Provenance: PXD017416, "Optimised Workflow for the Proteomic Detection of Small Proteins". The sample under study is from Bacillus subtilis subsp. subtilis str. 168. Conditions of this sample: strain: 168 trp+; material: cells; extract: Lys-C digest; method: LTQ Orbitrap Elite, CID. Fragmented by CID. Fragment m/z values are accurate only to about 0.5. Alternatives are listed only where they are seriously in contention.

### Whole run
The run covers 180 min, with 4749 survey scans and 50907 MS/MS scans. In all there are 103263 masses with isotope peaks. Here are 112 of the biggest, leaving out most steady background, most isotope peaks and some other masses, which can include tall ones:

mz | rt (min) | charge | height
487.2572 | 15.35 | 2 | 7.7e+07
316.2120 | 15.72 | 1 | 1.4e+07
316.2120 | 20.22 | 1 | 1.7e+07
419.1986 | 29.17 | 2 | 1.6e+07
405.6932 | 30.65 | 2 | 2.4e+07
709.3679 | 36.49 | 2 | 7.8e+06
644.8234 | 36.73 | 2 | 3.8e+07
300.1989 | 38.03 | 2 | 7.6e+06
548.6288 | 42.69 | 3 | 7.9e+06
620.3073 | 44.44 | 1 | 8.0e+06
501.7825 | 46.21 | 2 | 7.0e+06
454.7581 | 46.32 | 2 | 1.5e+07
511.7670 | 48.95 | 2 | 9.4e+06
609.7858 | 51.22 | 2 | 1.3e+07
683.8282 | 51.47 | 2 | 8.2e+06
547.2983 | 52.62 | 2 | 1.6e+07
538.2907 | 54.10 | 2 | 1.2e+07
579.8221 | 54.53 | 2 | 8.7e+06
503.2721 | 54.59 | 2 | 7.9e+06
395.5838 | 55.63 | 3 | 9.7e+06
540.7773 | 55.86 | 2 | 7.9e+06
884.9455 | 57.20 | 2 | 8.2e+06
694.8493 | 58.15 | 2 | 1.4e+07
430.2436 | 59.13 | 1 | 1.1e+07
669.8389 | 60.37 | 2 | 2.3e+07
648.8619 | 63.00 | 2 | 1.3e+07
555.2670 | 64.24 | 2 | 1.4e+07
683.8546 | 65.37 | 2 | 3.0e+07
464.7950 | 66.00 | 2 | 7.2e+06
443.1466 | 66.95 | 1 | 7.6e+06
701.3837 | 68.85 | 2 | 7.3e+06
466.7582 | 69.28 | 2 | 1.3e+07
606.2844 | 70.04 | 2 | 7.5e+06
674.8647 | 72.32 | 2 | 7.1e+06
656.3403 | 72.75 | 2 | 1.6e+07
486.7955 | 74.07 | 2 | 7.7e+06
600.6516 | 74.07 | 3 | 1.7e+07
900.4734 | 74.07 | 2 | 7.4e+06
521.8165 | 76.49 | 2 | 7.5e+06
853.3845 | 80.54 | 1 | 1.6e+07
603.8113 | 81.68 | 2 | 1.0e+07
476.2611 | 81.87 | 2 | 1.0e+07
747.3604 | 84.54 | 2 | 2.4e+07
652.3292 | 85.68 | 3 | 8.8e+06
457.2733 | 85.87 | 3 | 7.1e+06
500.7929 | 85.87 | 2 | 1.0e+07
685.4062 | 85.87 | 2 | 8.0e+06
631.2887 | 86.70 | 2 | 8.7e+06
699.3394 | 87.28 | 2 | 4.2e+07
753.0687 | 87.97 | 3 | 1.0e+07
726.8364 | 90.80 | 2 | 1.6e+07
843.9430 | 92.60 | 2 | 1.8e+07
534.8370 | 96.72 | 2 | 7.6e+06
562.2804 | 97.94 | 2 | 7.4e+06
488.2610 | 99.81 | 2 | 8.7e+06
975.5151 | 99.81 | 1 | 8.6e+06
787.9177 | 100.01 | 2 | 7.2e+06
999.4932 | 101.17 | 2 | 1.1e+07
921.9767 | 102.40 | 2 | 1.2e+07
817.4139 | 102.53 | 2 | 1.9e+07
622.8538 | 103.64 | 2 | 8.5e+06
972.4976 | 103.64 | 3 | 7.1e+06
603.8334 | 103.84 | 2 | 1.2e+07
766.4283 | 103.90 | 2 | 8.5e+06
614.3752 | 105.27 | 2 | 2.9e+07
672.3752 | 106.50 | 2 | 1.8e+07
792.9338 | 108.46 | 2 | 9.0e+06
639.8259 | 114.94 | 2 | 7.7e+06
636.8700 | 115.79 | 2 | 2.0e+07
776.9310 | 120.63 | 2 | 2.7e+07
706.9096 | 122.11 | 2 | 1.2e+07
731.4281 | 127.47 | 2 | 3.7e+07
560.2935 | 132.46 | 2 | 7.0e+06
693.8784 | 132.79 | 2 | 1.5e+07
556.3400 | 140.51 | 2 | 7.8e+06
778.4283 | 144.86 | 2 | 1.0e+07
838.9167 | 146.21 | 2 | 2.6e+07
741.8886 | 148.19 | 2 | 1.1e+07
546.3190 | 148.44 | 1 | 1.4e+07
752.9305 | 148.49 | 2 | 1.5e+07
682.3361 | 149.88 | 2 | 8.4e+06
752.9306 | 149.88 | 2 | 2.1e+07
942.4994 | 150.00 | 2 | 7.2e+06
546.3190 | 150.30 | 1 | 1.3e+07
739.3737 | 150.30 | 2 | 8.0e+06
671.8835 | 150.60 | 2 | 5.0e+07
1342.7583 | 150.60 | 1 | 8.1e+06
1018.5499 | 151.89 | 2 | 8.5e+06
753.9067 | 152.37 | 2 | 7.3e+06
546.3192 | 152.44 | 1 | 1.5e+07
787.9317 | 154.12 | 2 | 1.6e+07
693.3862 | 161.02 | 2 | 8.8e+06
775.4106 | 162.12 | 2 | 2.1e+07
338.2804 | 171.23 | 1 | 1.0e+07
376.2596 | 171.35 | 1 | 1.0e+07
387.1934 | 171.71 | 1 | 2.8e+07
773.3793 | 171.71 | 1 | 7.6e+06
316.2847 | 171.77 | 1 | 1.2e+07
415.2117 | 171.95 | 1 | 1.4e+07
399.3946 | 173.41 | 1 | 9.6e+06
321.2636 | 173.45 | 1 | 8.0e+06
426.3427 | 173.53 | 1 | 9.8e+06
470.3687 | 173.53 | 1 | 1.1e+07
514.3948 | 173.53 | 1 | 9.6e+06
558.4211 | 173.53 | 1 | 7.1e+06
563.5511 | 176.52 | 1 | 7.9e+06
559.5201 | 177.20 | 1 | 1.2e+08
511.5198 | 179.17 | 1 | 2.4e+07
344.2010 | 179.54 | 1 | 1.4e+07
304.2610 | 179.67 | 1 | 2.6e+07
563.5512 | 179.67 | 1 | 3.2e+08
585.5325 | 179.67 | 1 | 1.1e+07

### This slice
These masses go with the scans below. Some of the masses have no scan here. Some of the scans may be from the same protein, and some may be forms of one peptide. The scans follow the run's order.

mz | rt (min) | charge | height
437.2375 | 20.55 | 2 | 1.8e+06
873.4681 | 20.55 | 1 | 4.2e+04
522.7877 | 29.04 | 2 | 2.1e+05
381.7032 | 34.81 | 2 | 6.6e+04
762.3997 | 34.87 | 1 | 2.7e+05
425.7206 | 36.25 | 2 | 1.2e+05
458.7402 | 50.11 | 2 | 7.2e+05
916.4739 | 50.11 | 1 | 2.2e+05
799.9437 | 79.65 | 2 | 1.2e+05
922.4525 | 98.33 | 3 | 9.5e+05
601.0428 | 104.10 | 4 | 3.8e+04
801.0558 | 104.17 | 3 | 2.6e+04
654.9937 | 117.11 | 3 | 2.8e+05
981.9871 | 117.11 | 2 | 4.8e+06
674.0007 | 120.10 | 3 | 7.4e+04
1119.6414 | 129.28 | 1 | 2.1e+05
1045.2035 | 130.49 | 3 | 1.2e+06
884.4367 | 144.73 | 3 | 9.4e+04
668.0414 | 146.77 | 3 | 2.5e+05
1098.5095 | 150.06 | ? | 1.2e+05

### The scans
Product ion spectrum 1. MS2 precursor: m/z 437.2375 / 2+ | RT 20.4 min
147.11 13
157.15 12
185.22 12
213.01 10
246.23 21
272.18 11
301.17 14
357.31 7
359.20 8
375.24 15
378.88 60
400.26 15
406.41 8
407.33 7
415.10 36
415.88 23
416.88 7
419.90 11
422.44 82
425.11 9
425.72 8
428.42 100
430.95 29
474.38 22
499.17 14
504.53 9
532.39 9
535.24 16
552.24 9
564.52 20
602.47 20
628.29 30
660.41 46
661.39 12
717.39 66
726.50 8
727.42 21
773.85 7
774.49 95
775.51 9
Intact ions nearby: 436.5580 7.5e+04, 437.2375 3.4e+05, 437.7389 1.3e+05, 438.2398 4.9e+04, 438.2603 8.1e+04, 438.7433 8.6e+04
Ranking: {"VGDQVEVK": "high, 99%"}
Source protein: Uncharacterized protein YabR (yabR, P37560)
Peak assignments: {"y1": 147.11, "b2": 157.15, "y2": 246.23, "b3": 272.18, "y3-H2O": 357.31, "y6^2": 359.20, "y3": 375.24, "y7-H2O^2": 378.88, "b4": 400.26, "prec-H2O^2": 428.42, "y4": 474.38, "b5": 499.17, "y5": 602.47, "b6": 628.29, "y6": 717.39, "b7": 727.42, "y7": 774.49, "y7 iso1": 775.51}

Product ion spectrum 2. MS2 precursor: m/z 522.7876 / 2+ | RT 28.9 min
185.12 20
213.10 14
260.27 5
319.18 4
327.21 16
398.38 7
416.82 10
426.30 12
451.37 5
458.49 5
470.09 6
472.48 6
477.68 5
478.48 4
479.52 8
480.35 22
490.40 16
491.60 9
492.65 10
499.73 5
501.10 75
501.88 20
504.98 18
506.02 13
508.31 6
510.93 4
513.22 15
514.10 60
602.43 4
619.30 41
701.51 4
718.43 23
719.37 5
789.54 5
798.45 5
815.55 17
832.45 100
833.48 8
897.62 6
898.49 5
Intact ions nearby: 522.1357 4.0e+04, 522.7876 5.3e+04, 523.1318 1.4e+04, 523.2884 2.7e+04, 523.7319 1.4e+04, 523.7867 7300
Ranking: {"VINVEK(+43.01)DGK": "fairly high, 85%", "something unlisted": "very low, 15%"}
Source protein: Uncharacterized protein YabR (yabR, P37560)
Peak assignments: {"a2": 185.12, "b2": 213.10, "y3": 319.18, "b3": 327.21, "a4": 398.38, "y7^2": 416.82, "b4": 426.30, "y4": 490.40, "prec-H2O^2": 514.10, "y5-NH3": 602.43, "y5": 619.30, "y6-NH3": 701.51, "y6": 718.43, "y6 iso1": 719.37, "y7": 832.45, "y7 iso1": 833.48, "b8": 898.49}

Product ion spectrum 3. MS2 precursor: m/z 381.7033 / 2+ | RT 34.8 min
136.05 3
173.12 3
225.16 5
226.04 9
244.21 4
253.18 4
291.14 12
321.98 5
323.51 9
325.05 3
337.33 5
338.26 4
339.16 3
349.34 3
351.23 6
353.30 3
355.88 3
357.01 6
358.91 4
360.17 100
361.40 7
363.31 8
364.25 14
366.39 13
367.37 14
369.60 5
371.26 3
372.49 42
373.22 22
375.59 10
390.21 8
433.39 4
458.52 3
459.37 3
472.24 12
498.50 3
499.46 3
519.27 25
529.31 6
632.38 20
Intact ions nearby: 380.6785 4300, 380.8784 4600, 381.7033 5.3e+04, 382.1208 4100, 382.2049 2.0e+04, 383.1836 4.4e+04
Ranking: {"(+43.01)-SIEVGSK": "fairly high, 90%"}
Source protein: Uncharacterized protein YabR (yabR, P37560)
Peak assignments: {"b2-H2O": 226.04, "b2": 244.21, "y3": 291.14, "prec-H2O^2": 372.49, "b3": 373.22, "y4": 390.21, "b4": 472.24, "y5": 519.27, "b5": 529.31, "y6": 632.38}

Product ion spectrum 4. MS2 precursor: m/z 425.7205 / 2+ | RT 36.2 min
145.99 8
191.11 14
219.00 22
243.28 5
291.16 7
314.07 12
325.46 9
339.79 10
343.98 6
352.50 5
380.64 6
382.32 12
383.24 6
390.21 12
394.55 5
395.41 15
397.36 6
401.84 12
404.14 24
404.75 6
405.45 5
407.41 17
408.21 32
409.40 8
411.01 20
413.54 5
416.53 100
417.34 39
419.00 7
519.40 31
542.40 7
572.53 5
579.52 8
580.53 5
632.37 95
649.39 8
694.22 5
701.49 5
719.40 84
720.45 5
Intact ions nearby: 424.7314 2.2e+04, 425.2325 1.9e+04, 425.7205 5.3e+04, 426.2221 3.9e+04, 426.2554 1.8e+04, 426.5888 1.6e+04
Relative to scan 3, this peptide measures about 88.03 Da heavier. The peaks in common include scan 3's y3, y4, y5 and y6.
Ranking: {"MSIEVGSK": "high, 99%"}
Source protein: Uncharacterized protein YabR (yabR, P37560)
Peak assignments: {"a2": 191.11, "b2": 219.00, "y3": 291.16, "b3-H2O": 314.07, "y4": 390.21, "prec-H2O^2": 416.53, "y5": 519.40, "b5-H2O": 542.40, "y6": 632.37, "y7-H2O": 701.49, "y7": 719.40, "y7 iso1": 720.45}

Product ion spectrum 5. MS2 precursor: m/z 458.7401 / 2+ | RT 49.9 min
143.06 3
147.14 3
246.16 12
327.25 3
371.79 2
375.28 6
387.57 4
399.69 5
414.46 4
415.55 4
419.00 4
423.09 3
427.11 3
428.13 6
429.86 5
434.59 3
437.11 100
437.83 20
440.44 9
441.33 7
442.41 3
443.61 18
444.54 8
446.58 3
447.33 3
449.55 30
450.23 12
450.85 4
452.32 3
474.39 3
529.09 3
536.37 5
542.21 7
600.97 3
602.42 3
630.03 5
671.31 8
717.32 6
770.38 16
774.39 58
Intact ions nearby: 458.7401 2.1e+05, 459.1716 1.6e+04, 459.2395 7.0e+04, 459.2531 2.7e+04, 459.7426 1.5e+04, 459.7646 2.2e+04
Relative to scan 1, the neutral mass is about 43.01 Da heavier. Recurring here: scan 1's y1, y2, y3, y4, y5, y6 and y7. Shifted by that mass: that scan's b5 to 542.21, b6 to 671.31, b7 to 770.38.
Ranking: {"(+43.01)-VGDQVEVK": "fairly high, 90%"}
Source protein: Uncharacterized protein YabR (yabR, P37560)
Peak assignments: {"b1": 143.06, "y1": 147.14, "y2": 246.16, "y3": 375.28, "prec-H2O^2": 449.55, "y4": 474.39, "b5": 542.21, "y5": 602.42, "b6": 671.31, "y6": 717.32, "b7": 770.38, "y7": 774.39}

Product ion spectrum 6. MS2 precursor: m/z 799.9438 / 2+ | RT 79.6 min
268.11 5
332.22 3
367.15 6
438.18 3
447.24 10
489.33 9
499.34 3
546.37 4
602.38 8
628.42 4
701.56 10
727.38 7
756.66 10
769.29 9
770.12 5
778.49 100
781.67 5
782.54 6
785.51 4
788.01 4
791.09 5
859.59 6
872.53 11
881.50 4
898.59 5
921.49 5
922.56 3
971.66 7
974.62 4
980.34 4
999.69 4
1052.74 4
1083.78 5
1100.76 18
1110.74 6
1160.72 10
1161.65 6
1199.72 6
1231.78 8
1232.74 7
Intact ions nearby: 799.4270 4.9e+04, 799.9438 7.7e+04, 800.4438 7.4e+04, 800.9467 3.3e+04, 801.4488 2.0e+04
Against scan 1, this peptide measures about 725.41 Da heavier. Shared peaks include that scan's b5, b6 and b7. Moved by the same mass: that scan's y1 to 872.53 (y7 here), y2 to 971.66 (y8 here), y3 to 1100.76 (y9 here), y4 to 1199.72 (y10 here).
Ranking: {"VGDQVEVK(+43.01)VINVEK": "fairly high, 90%"}
Source protein: Uncharacterized protein YabR (yabR, P37560)
Peak assignments: {"y4": 489.33, "b5": 499.34, "y5": 602.38, "b6": 628.42, "y6": 701.56, "b7": 727.38, "prec-H2O^2": 791.09, "y7": 872.53, "b8-NH3": 881.50, "b8": 898.59, "y8": 971.66, "y9": 1100.76, "b10": 1110.74, "y10": 1199.72}

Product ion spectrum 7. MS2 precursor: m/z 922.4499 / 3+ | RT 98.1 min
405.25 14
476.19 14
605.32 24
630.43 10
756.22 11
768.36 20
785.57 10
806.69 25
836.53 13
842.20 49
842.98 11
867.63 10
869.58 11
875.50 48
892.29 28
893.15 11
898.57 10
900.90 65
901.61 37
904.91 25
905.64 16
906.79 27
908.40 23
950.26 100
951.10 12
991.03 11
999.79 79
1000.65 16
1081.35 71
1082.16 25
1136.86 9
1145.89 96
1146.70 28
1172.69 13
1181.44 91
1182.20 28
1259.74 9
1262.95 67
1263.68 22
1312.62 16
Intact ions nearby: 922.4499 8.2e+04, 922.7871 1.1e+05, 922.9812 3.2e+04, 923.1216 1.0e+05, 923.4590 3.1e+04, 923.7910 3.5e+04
Ranking: {"(+43.01)-VVYAEYVSEATNHPNYEKPIEAAK": "fairly high, 90%"}
Source protein: Thiol peroxidase (tpx, P80864)
Peak assignments: {"b3": 405.25, "b4": 476.19, "b5": 605.32, "y11^2": 630.43, "y13^2 or y7": 756.22, "b6": 768.36, "y14^2": 806.69, "y15^2 or y22^3": 842.20, "b7 or y8-H2O": 867.63, "y23^3": 875.50, "y16^2": 906.79, "y17^2": 950.26, "y18^2": 999.79, "y19^2": 1081.35, "y20^2": 1145.89, "y21^2": 1181.44, "y11": 1259.74, "y22^2": 1262.95, "y23^2": 1312.62}

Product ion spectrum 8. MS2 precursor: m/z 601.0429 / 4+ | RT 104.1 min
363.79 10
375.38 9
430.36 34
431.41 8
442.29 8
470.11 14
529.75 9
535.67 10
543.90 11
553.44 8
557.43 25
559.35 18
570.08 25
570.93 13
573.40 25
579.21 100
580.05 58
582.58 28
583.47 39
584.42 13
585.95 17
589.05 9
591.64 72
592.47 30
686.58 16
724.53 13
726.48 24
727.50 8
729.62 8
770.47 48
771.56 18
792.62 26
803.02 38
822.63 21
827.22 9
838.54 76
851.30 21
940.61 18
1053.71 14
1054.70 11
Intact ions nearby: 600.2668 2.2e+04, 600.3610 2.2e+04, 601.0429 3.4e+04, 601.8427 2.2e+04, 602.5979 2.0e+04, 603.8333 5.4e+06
Ranking: {"VETLSDHRDMSFGEAFGVYIK": "fairly high, 90%"}
Source protein: Thiol peroxidase (tpx, P80864)
Peak assignments: {"y6^2": 363.79, "b8^2": 470.11, "y5": 579.21, "y6": 726.48, "y6 iso1": 727.50, "b13-H2O^2": 729.62, "b14^2": 803.02, "b15^2": 838.54, "b17^2": 940.61, "b9": 1053.71, "b9 iso1": 1054.70}

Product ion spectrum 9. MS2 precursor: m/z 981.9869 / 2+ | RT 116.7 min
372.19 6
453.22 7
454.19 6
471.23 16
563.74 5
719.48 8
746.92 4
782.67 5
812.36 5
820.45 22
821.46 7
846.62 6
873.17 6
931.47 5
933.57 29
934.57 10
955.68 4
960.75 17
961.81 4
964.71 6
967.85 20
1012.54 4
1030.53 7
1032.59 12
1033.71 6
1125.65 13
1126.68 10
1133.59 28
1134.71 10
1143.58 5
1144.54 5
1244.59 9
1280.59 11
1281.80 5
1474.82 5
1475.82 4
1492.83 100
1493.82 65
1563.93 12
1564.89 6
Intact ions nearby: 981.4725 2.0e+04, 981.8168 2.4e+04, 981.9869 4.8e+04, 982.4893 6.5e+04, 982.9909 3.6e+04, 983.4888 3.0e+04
Ranking: {"VGDQAPDFTVLTNSLEEK": "high, 99%"}
Source protein: Thiol peroxidase (tpx, P80864)
Peak assignments: {"a4": 372.19, "b5-H2O": 453.22, "b5": 471.23, "y6": 719.48, "y13^2": 746.92, "y14^2": 782.67, "b8-H2O": 812.36, "y7": 820.45, "y7 iso1": 821.46, "y15^2": 846.62, "b9": 931.47, "y8": 933.57, "y8 iso1": 934.57, "b10-H2O": 1012.54, "b10": 1030.53, "y9": 1032.59, "y9 iso1": 1033.71, "b11-H2O": 1125.65, "b11-H2O iso1": 1126.68, "y10": 1133.59, "y10 iso1": 1134.71, "b11": 1143.58, "b12": 1244.59, "y11": 1280.59, "y13-H2O": 1474.82, "y13": 1492.83, "y13 iso1": 1493.82, "y14": 1563.93, "y14 iso1": 1564.89}

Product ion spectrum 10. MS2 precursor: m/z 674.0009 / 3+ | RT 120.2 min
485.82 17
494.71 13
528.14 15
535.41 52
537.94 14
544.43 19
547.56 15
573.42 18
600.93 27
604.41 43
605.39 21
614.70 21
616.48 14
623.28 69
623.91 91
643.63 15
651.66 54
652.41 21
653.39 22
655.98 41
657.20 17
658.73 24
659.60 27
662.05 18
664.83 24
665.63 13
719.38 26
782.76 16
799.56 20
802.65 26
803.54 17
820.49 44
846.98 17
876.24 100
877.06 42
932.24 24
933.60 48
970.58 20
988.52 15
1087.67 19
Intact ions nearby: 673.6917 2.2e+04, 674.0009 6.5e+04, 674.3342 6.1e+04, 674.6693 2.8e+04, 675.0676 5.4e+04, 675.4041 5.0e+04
Ranking: {"(+57.02)-VGDQAPDFTVLTNSLEEK": "very low, 30%", "something unlisted": "medium, 70%"}
Source protein: Thiol peroxidase (tpx, P80864), if the peptide is right
Peak assignments: {"b9-H2O^2": 485.82, "b9^2": 494.71, "b10-H2O^2": 535.41, "b10^2": 544.43, "b11^2": 600.93, "y5": 605.39, "b12^2": 651.66, "y6": 719.38, "y14^2": 782.76, "b15-H2O^2": 799.56, "y7": 820.49, "y8": 933.60, "b9": 988.52, "b10": 1087.67}

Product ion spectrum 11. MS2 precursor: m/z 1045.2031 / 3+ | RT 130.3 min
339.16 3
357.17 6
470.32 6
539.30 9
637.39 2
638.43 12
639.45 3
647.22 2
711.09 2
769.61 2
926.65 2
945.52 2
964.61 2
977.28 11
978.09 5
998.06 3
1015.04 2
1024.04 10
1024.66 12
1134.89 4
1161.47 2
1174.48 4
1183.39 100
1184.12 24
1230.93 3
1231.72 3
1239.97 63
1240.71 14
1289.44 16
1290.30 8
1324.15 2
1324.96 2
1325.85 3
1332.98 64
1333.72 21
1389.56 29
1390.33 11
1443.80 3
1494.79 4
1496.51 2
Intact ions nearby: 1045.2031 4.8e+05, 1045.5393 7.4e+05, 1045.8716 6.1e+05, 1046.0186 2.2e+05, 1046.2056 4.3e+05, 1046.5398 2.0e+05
Ranking: {"(+43.01)-VTIISVIPSIDTGVC(+57.02)DAQTRRFNEEAAK": "low, 40%", "something unlisted": "low, 60%"}
Source protein: Thiol peroxidase (tpx, P80864), if the peptide is right
Peak assignments: {"b3-H2O": 339.16, "b3": 357.17, "b4": 470.32, "b5-H2O": 539.30, "b6-H2O": 638.43, "b6-H2O iso1": 639.45, "b7": 769.61, "y8": 964.61, "y17^2": 977.28, "y27^3": 998.06, "y20^2": 1134.89, "y21^2": 1183.39, "y22^2": 1239.97, "y23^2": 1289.44, "y24^2": 1332.98, "y25^2": 1389.56}

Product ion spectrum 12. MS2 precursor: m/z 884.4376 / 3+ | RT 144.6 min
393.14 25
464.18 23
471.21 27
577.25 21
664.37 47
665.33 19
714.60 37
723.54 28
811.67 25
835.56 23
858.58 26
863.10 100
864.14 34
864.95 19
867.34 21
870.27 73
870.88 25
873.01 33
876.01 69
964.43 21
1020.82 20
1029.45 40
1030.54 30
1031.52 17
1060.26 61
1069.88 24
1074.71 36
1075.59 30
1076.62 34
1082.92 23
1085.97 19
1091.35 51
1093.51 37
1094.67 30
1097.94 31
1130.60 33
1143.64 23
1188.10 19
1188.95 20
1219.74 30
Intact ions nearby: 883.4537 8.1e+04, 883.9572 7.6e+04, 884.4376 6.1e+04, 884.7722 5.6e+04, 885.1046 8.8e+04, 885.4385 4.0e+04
Ranking: {"VGDQAPDFTVLTNSLEEK(+43.01)SLADMK": "low, 40%", "something unlisted": "low, 60%"}
Source protein: Thiol peroxidase (tpx, P80864), if the peptide is right
Peak assignments: {"y3": 393.14, "y4": 464.18, "b5": 471.21, "y5": 577.25, "y6": 664.37, "y6 iso1": 665.33, "b14-H2O^2": 714.60, "b14^2": 723.54, "y14^2": 811.67, "y7 or b16-H2O^2": 835.56, "y8": 964.43, "b20-NH3^2 or b20-H2O^2": 1085.97, "y19^2": 1091.35, "y9": 1093.51, "b11": 1143.64}

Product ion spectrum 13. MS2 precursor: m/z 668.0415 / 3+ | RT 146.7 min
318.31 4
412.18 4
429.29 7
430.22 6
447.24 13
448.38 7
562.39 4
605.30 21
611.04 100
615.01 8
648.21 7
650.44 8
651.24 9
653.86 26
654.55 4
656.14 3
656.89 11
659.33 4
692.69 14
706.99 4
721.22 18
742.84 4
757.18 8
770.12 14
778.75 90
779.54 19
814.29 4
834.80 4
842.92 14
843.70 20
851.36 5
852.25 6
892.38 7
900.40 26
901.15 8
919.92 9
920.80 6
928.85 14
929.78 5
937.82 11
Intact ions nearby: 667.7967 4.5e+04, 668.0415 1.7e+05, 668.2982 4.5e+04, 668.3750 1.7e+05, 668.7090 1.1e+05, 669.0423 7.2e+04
Ranking: {"(+43.01)-ELRLLARSVFVLDENGK": "very low, 30%", "something unlisted": "medium, 70%"}
Source protein: Thiol peroxidase (tpx, P80864), if the peptide is right
Peak assignments: {"y3": 318.31, "y4-H2O": 429.29, "y4": 447.24, "y16^3": 611.04, "b10^2": 615.01, "b5-H2O": 650.44, "b12^2": 721.22, "b13^2": 778.75, "b14^2": 842.92, "b15^2": 900.40, "b16^2": 928.85}

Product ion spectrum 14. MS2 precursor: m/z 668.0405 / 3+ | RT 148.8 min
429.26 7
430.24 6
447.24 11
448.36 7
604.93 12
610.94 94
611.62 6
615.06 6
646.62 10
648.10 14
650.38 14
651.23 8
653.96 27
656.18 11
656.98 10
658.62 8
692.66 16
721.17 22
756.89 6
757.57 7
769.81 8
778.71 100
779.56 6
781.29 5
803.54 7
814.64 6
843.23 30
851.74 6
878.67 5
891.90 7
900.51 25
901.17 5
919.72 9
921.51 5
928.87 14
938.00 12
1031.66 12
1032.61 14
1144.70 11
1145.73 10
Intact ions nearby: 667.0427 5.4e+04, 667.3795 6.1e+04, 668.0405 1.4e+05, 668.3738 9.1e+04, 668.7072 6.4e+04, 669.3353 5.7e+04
Ranking: {"(+43.01)-ELRLLARSVFVLDENGK": "medium, 70%", "something unlisted": "very low, 30%"}
Source protein: Thiol peroxidase (tpx, P80864), if the peptide is right
Peak assignments: {"y4-H2O": 429.26, "y4": 447.24, "y16^3": 610.94, "b10^2": 615.06, "b5-H2O": 650.38, "b5-H2O iso1": 651.23, "b12^2": 721.17, "b13^2": 778.71, "y14^2": 781.29, "b14^2": 843.23, "b16-H2O^2": 919.72, "y8": 921.51, "b16^2": 928.87}

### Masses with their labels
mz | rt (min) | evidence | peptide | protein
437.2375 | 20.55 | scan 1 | VGDQVEVK | yabR
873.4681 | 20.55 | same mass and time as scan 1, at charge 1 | VGDQVEVK | yabR
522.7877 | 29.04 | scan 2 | VINVEK(+43.01)DGK | yabR
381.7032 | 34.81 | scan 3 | (+43.01)-SIEVGSK | yabR
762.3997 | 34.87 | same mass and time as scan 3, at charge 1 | (+43.01)-SIEVGSK | yabR
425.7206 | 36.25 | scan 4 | MSIEVGSK | yabR
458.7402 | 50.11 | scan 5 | (+43.01)-VGDQVEVK | yabR
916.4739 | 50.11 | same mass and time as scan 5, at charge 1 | (+43.01)-VGDQVEVK | yabR
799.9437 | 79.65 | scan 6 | VGDQVEVK(+43.01)VINVEK | yabR
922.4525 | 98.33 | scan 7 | (+43.01)-VVYAEYVSEATNHPNYEKPIEAAK | tpx
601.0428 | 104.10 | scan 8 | VETLSDHRDMSFGEAFGVYIK | tpx
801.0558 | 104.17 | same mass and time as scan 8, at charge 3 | VETLSDHRDMSFGEAFGVYIK | tpx
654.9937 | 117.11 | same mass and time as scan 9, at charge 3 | VGDQAPDFTVLTNSLEEK | tpx
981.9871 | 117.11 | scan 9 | VGDQAPDFTVLTNSLEEK | tpx
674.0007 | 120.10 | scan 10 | (+57.02)-VGDQAPDFTVLTNSLEEK (only a guess) | tpx, if the peptide is right
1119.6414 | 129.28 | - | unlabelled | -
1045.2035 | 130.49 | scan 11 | (+43.01)-VTIISVIPSIDTGVC(+57.02)DAQTRRFNEEAAK (only a guess) | tpx, if the peptide is right
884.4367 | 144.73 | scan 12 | VGDQAPDFTVLTNSLEEK(+43.01)SLADMK (only a guess) | tpx, if the peptide is right
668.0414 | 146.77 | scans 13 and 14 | (+43.01)-ELRLLARSVFVLDENGK (uncertain) | tpx, if the peptide is right
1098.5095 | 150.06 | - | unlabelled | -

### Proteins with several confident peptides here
- Scans 1, 2, 3, 4, 5 and 6: 5 peptides of Uncharacterized protein YabR (yabR, P37560). These scans cover residues 1-8 and 52-68 of its 128 residues.
- Scans 7, 8 and 9: 3 peptides of Thiol peroxidase (tpx, P80864). These scans cover residues 20-37, 102-122 and 140-163 of its 167 residues. Scans 10, 11, 12, 13 and 14 may belong here too.